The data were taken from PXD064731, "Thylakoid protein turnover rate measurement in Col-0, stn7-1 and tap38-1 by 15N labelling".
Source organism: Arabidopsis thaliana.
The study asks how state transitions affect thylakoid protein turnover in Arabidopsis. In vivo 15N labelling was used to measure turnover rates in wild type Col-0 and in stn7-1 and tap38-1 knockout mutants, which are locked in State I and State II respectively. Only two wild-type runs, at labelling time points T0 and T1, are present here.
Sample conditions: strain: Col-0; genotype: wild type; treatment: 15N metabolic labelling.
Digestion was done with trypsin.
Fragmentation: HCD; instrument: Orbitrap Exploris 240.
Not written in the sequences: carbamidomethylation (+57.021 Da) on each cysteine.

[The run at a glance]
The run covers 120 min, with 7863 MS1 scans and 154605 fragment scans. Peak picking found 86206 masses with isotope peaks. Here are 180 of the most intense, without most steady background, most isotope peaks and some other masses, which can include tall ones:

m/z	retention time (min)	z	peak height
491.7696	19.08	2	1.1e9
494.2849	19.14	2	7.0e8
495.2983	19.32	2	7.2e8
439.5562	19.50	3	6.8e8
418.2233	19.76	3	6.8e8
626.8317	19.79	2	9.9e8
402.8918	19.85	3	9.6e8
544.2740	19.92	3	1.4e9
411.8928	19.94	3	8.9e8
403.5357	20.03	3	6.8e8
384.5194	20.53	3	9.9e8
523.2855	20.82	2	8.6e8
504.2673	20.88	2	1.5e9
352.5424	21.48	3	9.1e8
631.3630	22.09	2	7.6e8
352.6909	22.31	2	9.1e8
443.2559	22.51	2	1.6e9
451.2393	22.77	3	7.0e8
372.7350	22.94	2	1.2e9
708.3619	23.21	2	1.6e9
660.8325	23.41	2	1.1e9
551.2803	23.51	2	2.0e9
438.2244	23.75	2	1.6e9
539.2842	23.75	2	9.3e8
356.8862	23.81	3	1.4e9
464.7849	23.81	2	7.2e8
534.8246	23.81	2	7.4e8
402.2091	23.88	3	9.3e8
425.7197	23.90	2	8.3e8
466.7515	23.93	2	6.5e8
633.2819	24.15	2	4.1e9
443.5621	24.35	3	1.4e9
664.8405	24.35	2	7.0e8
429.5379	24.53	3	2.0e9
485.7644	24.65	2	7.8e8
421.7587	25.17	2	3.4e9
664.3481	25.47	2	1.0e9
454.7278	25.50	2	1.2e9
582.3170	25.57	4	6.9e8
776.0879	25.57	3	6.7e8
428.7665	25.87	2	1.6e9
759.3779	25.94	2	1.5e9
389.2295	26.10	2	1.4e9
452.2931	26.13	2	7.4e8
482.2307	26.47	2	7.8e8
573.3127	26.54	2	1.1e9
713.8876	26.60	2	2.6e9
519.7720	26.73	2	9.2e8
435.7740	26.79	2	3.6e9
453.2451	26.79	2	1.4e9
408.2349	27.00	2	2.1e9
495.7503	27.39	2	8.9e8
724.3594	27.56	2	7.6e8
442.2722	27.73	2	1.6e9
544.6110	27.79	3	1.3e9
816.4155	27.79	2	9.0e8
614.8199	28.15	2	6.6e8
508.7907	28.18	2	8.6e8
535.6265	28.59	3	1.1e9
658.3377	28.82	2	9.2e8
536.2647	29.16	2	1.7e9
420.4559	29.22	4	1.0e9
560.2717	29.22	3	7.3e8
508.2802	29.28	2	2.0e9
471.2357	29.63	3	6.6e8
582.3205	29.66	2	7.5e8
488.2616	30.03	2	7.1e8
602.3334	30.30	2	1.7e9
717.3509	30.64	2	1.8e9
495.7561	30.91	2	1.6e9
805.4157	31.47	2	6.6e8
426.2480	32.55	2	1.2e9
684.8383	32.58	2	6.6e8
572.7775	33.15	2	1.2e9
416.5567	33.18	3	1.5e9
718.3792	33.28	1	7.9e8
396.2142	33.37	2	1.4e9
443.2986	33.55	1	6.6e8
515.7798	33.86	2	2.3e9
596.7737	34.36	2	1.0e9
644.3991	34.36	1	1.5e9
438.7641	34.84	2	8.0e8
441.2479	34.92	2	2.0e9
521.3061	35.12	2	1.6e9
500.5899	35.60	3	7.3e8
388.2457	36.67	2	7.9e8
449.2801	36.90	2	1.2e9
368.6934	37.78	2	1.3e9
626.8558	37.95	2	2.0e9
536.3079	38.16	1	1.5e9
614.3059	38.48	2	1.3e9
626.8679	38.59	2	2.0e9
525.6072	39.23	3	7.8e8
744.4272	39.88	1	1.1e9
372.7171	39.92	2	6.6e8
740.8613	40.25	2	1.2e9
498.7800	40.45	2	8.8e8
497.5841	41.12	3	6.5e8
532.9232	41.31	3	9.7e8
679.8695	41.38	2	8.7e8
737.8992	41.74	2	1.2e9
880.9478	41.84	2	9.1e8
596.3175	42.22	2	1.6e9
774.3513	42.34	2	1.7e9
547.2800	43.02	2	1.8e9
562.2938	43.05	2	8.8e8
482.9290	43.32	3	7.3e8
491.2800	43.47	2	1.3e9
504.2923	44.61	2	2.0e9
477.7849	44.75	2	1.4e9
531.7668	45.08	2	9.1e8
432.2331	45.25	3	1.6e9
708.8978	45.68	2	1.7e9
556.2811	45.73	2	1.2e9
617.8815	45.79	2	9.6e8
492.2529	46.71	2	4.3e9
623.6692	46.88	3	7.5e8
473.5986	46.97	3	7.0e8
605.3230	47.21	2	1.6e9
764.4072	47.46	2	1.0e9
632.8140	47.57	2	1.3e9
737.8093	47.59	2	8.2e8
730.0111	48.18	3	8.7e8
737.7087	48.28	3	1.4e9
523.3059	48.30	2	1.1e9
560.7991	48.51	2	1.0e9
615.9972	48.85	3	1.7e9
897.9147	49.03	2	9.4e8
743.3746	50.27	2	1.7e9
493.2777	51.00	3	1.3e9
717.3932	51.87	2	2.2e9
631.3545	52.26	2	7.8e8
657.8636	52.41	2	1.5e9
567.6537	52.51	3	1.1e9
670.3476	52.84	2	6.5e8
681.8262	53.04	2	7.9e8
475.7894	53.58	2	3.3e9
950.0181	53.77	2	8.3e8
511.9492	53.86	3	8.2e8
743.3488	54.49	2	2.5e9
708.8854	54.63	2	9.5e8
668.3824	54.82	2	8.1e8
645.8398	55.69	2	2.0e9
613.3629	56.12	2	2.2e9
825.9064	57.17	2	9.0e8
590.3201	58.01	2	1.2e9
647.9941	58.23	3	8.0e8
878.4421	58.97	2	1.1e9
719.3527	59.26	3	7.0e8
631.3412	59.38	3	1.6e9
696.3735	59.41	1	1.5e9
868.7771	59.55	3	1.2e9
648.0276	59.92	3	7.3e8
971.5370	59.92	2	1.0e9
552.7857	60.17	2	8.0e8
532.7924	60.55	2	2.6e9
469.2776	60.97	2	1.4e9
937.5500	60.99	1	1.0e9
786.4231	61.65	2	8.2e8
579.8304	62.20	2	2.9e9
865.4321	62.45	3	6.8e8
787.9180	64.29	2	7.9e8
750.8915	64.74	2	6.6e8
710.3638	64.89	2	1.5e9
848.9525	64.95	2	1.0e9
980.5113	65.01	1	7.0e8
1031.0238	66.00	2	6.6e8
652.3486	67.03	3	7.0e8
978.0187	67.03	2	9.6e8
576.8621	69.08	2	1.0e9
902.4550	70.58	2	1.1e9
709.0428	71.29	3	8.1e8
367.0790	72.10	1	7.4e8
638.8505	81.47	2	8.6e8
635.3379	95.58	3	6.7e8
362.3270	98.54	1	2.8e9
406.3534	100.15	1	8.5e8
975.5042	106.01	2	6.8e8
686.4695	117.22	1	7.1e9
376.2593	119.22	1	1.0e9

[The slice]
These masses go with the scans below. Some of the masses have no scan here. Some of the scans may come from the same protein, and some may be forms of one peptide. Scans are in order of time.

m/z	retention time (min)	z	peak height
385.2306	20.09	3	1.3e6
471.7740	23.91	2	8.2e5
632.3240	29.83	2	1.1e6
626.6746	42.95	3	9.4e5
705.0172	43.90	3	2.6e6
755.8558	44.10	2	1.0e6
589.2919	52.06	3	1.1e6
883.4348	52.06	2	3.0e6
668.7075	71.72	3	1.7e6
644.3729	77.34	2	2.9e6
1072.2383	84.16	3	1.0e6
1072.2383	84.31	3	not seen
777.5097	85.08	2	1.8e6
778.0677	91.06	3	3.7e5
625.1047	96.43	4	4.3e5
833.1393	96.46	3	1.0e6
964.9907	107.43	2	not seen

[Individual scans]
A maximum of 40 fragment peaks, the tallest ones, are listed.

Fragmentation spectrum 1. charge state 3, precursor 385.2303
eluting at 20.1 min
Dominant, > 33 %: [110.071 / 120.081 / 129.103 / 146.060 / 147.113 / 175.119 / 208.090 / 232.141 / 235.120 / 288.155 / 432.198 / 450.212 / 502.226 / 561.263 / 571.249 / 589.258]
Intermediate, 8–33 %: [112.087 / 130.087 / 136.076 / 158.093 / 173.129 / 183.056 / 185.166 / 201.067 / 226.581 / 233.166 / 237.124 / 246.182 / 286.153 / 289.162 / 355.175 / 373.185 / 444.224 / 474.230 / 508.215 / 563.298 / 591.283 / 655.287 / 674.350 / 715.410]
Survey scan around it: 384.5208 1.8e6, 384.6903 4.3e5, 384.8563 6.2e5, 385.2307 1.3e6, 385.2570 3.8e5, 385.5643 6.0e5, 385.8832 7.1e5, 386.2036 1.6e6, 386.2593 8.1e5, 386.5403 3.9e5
First choice: PHVIKDFAVK [tentative]
Protein: MLP-like protein 423 (MLP423, Q93VR4), if the peptide is right
What each peak is:
m/z 110.07: Imm-H
m/z 120.08: Imm-F
m/z 129.10: y1-H2O+
m/z 130.09: y1-NH3+
m/z 147.11: y1+
m/z 235.12: b2+
m/z 246.18: y2+

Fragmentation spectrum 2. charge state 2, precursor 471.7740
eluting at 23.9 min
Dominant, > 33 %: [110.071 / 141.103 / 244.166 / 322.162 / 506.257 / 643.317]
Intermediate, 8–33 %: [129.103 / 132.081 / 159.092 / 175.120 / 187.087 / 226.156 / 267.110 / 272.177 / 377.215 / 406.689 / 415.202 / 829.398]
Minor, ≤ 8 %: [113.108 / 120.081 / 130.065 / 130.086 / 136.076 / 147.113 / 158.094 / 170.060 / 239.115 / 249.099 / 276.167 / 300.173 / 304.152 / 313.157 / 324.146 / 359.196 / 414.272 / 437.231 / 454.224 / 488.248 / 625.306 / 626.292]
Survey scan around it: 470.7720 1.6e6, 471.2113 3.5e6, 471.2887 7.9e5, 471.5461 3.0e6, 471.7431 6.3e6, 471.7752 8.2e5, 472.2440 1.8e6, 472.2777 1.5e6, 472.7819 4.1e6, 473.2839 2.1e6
First choice: KGGNVKDPK [doubtful]
Protein: folate gamma-glutamyl hydrolase (AT9943_LOCUS5850, A0A7G2E3Y8), if the peptide is right
What each peak is:
m/z 129.10: y1-H2O+
m/z 130.09: y1-NH3+
m/z 147.11: y1+
m/z 226.16: y2-H2O+
m/z 244.17: y2+
m/z 359.20: y3+

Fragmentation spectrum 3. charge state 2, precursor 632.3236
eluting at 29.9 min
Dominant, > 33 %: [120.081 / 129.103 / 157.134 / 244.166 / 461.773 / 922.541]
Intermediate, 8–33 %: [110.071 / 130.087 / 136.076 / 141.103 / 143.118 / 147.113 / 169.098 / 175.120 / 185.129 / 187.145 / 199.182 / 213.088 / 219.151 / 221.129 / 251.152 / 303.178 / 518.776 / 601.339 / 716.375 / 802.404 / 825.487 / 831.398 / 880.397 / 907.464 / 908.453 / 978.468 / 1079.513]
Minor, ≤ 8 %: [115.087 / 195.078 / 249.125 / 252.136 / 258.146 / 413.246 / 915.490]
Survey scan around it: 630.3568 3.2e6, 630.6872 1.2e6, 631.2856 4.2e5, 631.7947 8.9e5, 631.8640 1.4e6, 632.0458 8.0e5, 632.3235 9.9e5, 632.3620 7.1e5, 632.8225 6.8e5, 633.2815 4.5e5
First choice: AITFDDQAVQR [confident]
Protein: AP-1 complex subunit gamma-1 (GAMMA-ADR, Q84K16)
What each peak is:
m/z 120.08: Imm-F
m/z 157.13: a2+
m/z 175.12: y1+
m/z 185.13: b2+
m/z 303.18: y2+
m/z 601.34: y5+
m/z 716.38: y6+
m/z 831.40: y7+
m/z 978.47: y8+
m/z 1079.51: y9+

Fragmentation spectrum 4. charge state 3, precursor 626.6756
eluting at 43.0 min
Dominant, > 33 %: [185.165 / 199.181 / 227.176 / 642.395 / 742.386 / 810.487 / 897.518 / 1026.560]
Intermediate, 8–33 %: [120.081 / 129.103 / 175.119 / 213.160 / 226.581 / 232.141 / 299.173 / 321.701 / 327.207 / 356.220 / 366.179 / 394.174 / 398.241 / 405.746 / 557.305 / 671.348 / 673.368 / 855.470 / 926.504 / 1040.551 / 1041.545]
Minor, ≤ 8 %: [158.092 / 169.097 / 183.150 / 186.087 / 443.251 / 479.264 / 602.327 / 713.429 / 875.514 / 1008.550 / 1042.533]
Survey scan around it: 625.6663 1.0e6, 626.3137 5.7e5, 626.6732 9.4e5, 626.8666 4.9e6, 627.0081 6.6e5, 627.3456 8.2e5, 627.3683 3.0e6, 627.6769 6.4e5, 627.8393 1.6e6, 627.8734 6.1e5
First choice: IAHLQAQLMQAAAEGAVR [tentative]
Protein: Uncharacterized protein (AN1_LOCUS22180, A0A654G0V6), if the peptide is right
What each peak is:
m/z 158.09: y1-NH3+
m/z 175.12: y1+
m/z 602.33: y6+
m/z 673.37: y7+
m/z 875.51: b8+
Probably co-isolated: LIESPAPGIISR/2 at m/z 626.87, with b2+ 227.18, b3+ 356.22, b4+ 443.25, y6+ 642.40, y7+ 713.43, y8+ 810.49, y9+ 897.52, y10+ 1026.56

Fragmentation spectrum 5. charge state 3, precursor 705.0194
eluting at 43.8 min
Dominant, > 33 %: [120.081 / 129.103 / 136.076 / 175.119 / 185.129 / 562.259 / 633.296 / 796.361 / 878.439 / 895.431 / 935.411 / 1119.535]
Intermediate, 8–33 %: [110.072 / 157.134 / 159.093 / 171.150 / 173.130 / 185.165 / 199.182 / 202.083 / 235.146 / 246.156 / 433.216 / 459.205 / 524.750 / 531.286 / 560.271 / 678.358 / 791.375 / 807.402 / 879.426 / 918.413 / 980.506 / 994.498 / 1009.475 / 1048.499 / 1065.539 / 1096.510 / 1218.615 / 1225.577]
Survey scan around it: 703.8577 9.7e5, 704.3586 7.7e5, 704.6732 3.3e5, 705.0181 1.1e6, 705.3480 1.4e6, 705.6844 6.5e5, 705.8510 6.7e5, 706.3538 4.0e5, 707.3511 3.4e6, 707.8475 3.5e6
First choice: KQEFEDSAIAVVYAENSGR [confident]
Protein: Translocase of chloroplast 33, chloroplastic (TOC33, O23680)
What each peak is:
m/z 120.08: b2-H2O++
m/z 136.08: Imm-Y
m/z 175.12: y1+
m/z 202.08: NS internal
m/z 433.22: y4+
m/z 459.21: b8-H2O++
m/z 524.75: b9++
m/z 560.27: b10++
m/z 562.26: y5+
m/z 633.30: y6+
m/z 796.36: y7+
m/z 895.43: y8+
m/z 935.41: b8+
m/z 994.50: y9+
m/z 1048.50: b9+
m/z 1065.54: y10+
m/z 1119.54: b10+
m/z 1218.62: b11+
Probably co-isolated: LAESMAEFVEQR/2 at m/z 705.35, with b2+ 185.13, y4+ 531.29, y5+ 678.36, y6+ 807.40, y7+ 878.44, y8+ 1009.48, y9+ 1096.51

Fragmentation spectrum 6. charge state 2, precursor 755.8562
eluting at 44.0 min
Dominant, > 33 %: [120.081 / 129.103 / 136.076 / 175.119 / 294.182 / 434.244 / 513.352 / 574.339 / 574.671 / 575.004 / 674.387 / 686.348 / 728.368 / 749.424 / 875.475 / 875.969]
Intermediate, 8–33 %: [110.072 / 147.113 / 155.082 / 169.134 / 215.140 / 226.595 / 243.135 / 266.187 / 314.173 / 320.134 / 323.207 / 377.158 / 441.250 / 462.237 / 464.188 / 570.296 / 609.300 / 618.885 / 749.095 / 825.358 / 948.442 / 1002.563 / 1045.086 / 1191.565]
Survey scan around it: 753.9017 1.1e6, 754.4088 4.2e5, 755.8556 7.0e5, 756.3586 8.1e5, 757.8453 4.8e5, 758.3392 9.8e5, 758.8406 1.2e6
First choice: [Gln->pyro-Glu]-QAHGSVFDPDDALR [fairly confident]
Protein: Uncharacterized protein (AN1_LOCUS22180, A0A654G0V6)
What each peak is:
m/z 110.07: Imm-H
m/z 120.08: Imm-F
m/z 155.08: a2+
m/z 175.12: y1+
m/z 320.13: b3+
m/z 377.16: b4+
m/z 464.19: b5+
m/z 686.35: y6+
m/z 825.36: b8+
m/z 948.44: y8+
m/z 1191.57: y11+

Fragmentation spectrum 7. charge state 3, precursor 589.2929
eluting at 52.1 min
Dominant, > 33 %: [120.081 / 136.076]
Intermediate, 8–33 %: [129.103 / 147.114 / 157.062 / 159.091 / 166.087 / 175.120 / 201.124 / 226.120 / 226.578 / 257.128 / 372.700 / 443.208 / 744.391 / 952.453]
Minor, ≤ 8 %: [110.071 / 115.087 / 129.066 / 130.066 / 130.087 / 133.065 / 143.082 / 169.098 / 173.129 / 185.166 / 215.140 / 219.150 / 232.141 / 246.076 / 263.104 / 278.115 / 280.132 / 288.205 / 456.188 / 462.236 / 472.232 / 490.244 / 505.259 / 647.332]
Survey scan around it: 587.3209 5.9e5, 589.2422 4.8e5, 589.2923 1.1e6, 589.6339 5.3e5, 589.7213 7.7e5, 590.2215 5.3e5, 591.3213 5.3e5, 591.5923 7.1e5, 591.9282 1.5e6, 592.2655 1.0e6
First choice: EWVGFQQFPAATQEK [fairly confident]
Protein: Translocase of chloroplast 33, chloroplastic (TOC33, O23680)
What each peak is:
m/z 120.08: Imm-F
m/z 129.10: y1-H2O+
m/z 130.07: y2-NH3++
m/z 130.09: y1-NH3+
m/z 147.11: y1+
m/z 159.09: Imm-W
m/z 372.70: y7++
m/z 490.24: WVGF internal
m/z 505.26: y4+
m/z 647.33: y6+
m/z 744.39: y7+

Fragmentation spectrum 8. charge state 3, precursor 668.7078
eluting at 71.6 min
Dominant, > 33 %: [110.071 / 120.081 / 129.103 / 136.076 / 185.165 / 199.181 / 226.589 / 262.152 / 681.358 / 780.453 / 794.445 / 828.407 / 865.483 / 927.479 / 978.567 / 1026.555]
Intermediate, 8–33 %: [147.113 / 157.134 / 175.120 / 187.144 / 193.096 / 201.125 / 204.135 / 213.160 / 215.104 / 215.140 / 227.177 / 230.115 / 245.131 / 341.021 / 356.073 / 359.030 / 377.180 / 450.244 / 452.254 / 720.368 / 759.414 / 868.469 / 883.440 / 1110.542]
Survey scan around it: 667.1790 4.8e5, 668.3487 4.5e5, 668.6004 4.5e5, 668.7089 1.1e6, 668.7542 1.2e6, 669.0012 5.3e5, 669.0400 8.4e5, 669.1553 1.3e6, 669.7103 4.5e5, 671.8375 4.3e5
First choice: VDELDKQVVIAITQTFGK [confident]
Protein: Translocase of chloroplast 33, chloroplastic (TOC33, O23680)
What each peak is:
m/z 120.08: Imm-F
m/z 129.10: y1-H2O+
m/z 147.11: y1+
m/z 204.14: y2+
m/z 215.10: b2+
m/z 452.25: y4+
m/z 681.36: y6+
m/z 794.45: y7+
m/z 828.41: b7+
m/z 865.48: y8+
m/z 927.48: b8+
m/z 978.57: y9+
m/z 1026.56: b9+

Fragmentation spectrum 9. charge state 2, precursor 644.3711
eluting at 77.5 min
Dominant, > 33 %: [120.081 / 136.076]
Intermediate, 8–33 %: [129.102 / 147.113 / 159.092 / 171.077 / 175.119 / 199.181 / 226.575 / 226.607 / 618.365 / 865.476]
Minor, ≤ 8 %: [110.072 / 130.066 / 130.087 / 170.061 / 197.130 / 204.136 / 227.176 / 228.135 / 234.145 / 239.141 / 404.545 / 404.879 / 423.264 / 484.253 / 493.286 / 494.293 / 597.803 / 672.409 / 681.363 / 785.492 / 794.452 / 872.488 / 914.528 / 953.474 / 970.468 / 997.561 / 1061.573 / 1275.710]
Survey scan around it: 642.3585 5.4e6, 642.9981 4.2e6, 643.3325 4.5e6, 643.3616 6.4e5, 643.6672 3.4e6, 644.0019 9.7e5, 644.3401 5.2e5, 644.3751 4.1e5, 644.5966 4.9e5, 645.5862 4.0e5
Compared with scan 8, this peptide measures about 716.37 Da lighter. Recurring here: that scan's y1+, y2+, y6+, y7+ and y8+.
First choice: [Gln->pyro-Glu]-QVVIAITQTFGK [fairly confident]
Protein: Translocase of chloroplast 33, chloroplastic (TOC33, O23680)
What each peak is:
m/z 120.08: Imm-F
m/z 129.10: y1-H2O+
m/z 130.09: y1-NH3+
m/z 147.11: y1+
m/z 204.14: y2+
m/z 423.26: b4+
m/z 494.29: b5+
m/z 681.36: y6+
m/z 794.45: y7+
m/z 865.48: y8+

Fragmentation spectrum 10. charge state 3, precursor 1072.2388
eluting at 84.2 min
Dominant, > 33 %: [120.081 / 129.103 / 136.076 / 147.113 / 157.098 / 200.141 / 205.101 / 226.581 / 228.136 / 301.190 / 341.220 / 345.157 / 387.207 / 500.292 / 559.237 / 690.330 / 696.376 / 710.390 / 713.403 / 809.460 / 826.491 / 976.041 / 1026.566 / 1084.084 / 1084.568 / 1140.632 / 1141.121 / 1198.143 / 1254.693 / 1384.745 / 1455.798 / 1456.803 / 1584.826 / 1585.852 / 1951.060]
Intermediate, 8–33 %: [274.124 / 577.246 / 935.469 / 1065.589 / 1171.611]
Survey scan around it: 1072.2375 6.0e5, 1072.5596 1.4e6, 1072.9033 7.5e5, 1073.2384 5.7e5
First choice: TMGGFTINIIDTPGLVEAGYVNHQALELIK [fairly confident]
Protein: Translocase of chloroplast 33, chloroplastic (TOC33, O23680)
What each peak is:
m/z 120.08: Imm-F
m/z 129.10: y1-H2O+
m/z 136.08: Imm-Y
m/z 147.11: y1+
m/z 205.10: a2+
m/z 341.22: INI internal
m/z 577.25: b6-H2O+
m/z 690.33: b7-H2O+
m/z 935.47: b9+
m/z 976.04: y18++
m/z 1026.57: y19++
m/z 1065.59: y9+
m/z 1084.08: y20++
m/z 1140.63: y21++
m/z 1384.75: y12+
m/z 1455.80: y13+
m/z 1456.80: y13+ iso1
m/z 1584.83: y14+
m/z 1951.06: y18+

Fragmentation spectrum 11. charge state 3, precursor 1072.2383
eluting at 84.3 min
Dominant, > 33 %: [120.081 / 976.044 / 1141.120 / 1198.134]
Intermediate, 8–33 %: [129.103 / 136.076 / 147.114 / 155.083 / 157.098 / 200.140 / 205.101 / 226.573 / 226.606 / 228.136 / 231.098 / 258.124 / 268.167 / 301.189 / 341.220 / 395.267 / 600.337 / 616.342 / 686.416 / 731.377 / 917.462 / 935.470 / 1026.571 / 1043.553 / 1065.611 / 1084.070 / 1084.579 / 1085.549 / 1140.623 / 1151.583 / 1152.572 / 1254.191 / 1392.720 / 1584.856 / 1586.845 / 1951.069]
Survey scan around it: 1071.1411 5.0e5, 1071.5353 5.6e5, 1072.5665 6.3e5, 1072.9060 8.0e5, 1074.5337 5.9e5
Same precursor as scan 10 and at about the same time. The peaks in common include scan 10's y1+, y9+, y14+, y18+, y18++, y19++, y20++ and y21++.
First choice: TMGGFTINIIDTPGLVEAGYVNHQALELIK [fairly confident]
Protein: Translocase of chloroplast 33, chloroplastic (TOC33, O23680)
What each peak is:
m/z 120.08: Imm-F
m/z 129.10: y1-H2O+
m/z 136.08: Imm-Y
m/z 147.11: y1+
m/z 205.10: a2+
m/z 268.17: PGL internal
m/z 341.22: INI internal
m/z 917.46: b9-H2O+
m/z 935.47: b9+
m/z 976.04: y18++
m/z 1026.57: y19++
m/z 1065.61: y9+
m/z 1084.07: y20++
m/z 1084.58: y20++ iso1
m/z 1140.62: y21++
m/z 1141.12: y21++ iso1
m/z 1254.19: y23++
m/z 1584.86: y14+
m/z 1951.07: y18+

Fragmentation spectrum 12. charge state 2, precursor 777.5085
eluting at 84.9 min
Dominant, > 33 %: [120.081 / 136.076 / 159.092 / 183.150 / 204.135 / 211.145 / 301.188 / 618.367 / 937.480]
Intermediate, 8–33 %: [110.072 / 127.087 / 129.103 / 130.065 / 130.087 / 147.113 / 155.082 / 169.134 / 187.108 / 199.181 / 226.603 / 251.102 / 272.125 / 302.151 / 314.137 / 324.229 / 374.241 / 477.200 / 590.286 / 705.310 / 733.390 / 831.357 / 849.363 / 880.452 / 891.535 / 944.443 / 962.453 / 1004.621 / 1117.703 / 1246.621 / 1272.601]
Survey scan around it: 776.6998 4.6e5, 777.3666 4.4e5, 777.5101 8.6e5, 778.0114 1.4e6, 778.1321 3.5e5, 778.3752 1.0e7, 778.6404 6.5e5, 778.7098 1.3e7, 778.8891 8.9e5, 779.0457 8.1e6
First choice: LIPLIIGAQYLIVK [fairly confident]
Protein: Translocase of chloroplast 33, chloroplastic (TOC33, O23680)
What each peak is:
m/z 129.10: y1-H2O+
m/z 130.09: y1-NH3+
m/z 136.08: Imm-Y
m/z 147.11: y1+
m/z 199.18: a2+
m/z 324.23: b3+
m/z 891.54: y8+
m/z 1004.62: y9+
m/z 1117.70: y10+

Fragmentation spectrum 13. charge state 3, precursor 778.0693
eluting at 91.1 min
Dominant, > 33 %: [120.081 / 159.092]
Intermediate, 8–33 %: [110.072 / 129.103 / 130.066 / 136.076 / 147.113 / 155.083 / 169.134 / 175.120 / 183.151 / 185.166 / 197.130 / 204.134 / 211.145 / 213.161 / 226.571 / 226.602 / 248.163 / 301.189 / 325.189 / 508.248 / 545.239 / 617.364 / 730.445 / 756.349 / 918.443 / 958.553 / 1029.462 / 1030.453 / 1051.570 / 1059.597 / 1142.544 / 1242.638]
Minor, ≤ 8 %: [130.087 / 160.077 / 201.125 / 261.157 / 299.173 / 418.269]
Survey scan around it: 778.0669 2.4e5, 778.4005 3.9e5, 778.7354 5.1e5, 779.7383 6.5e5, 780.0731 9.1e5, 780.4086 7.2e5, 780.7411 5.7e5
First choice: VLGQGDADASDLMTDILAQVATK [confident]
Protein: AP-1 complex subunit gamma-1 (GAMMA-ADR, Q84K16)
What each peak is:
m/z 129.10: y1-H2O+
m/z 130.09: y1-NH3+
m/z 147.11: y1+
m/z 185.17: a2+
m/z 201.13: y4-NH3++
m/z 213.16: b2+
m/z 248.16: y2+
m/z 299.17: LGQ internal
m/z 301.19: y3-H2O+
m/z 418.27: y4+
m/z 617.36: y6+
m/z 730.45: y7+
m/z 756.35: b8+
m/z 958.55: y9+
m/z 1029.46: b11+
m/z 1059.60: y10+
m/z 1142.54: b12+

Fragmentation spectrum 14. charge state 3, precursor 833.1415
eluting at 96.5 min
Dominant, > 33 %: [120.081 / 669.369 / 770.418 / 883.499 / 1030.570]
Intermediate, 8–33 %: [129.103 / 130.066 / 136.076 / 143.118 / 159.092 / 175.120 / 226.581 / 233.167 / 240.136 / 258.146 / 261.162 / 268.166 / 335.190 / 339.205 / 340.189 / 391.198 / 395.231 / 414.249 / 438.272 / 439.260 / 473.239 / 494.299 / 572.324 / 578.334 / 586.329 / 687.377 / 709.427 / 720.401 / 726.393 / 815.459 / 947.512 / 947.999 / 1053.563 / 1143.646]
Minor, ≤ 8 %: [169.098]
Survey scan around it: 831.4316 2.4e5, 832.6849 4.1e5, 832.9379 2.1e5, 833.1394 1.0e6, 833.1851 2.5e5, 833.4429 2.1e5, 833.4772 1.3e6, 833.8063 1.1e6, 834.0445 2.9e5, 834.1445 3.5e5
First choice: GISMSVAPLGAVSAILFITPSAPAAR [fairly confident]
Protein: HPP transmembrane region domain-containing protein (Q8LAK4)
What each peak is:
m/z 120.08: Imm-F
m/z 143.12: a2+
m/z 169.10: AP internal
m/z 175.12: y1+
m/z 233.17: LF-CO internal
m/z 240.14: b3-H2O+
m/z 258.15: b3+
m/z 261.16: LF internal
m/z 268.17: VAP internal
m/z 335.19: y7++
m/z 339.21: APLG internal
m/z 414.25: y4+
m/z 438.27: PLGAV internal
m/z 572.32: y6+
m/z 669.37: y7+
m/z 770.42: y8+
m/z 883.50: y9+
m/z 1030.57: y10+
m/z 1143.65: y11+

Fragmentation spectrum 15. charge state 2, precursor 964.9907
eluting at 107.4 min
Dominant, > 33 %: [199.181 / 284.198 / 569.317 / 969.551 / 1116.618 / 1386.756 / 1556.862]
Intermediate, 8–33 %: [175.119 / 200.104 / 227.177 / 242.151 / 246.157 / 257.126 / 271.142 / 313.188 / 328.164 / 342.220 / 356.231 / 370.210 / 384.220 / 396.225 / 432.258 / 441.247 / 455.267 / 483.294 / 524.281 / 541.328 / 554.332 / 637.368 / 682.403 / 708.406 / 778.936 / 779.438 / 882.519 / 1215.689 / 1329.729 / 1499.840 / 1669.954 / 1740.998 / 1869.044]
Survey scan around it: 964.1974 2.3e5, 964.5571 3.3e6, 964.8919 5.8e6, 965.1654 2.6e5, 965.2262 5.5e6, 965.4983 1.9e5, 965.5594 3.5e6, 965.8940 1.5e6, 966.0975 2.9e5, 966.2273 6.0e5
First choice: LGVSIGAALGSSHWDDGQR isolated at M+3 [doubtful]; alternatively FCSPPPPSSSFRLYKR isolated at M+3 [doubtful]
Protein: Protein LIKE EARLY STARVATION, chloroplastic (LESV, Q5EAH9), if the peptide is right
What each peak is for the first candidate:
m/z 175.12: y1+

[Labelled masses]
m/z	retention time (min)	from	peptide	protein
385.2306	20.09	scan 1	PHVIKDFAVK (only a guess)	MLP423, if the peptide is right
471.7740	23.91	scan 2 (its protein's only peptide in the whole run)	KGGNVKDPK (only a guess)	folate gamma-glutamyl hydrolase (A0A7G2E3Y8), if the peptide is right (rests on one peptide)
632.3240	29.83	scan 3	AITFDDQAVQR	GAMMA-ADR
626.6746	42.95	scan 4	IAHLQAQLMQAAAEGAVR (uncertain)	Uncharacterized protein (A0A654G0V6), if the peptide is right
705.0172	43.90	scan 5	KQEFEDSAIAVVYAENSGR	TOC33
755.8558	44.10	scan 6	[Gln->pyro-Glu]-QAHGSVFDPDDALR	Uncharacterized protein (A0A654G0V6)
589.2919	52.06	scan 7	EWVGFQQFPAATQEK	TOC33
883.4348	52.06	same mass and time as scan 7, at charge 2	EWVGFQQFPAATQEK	TOC33
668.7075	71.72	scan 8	VDELDKQVVIAITQTFGK	TOC33
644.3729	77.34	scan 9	[Gln->pyro-Glu]-QVVIAITQTFGK	TOC33
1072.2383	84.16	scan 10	TMGGFTINIIDTPGLVEAGYVNHQALELIK	TOC33
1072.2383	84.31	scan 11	TMGGFTINIIDTPGLVEAGYVNHQALELIK	TOC33
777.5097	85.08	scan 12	LIPLIIGAQYLIVK	TOC33
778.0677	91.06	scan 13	VLGQGDADASDLMTDILAQVATK	GAMMA-ADR
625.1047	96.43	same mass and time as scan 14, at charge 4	GISMSVAPLGAVSAILFITPSAPAAR	HPP transmembrane region domain-containing protein (Q8LAK4)
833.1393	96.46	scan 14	GISMSVAPLGAVSAILFITPSAPAAR	HPP transmembrane region domain-containing protein (Q8LAK4)
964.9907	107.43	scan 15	LGVSIGAALGSSHWDDGQR isolated at M+3 (only a guess)	LESV, if the peptide is right

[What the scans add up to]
- Scans 3 and 13: 2 peptides of AP-1 complex subunit gamma-1 (GAMMA-ADR, Q84K16). These scans cover residues 259-281 and 339-349 of its 876 residues.
- Scans 5, 7, 8, 9, 10, 11 and 12: 6 peptides of Translocase of chloroplast 33, chloroplastic (TOC33, O23680). These scans cover residues 7-21, 80-109, 131-148, 194-212 and 267-280 of its 297 residues.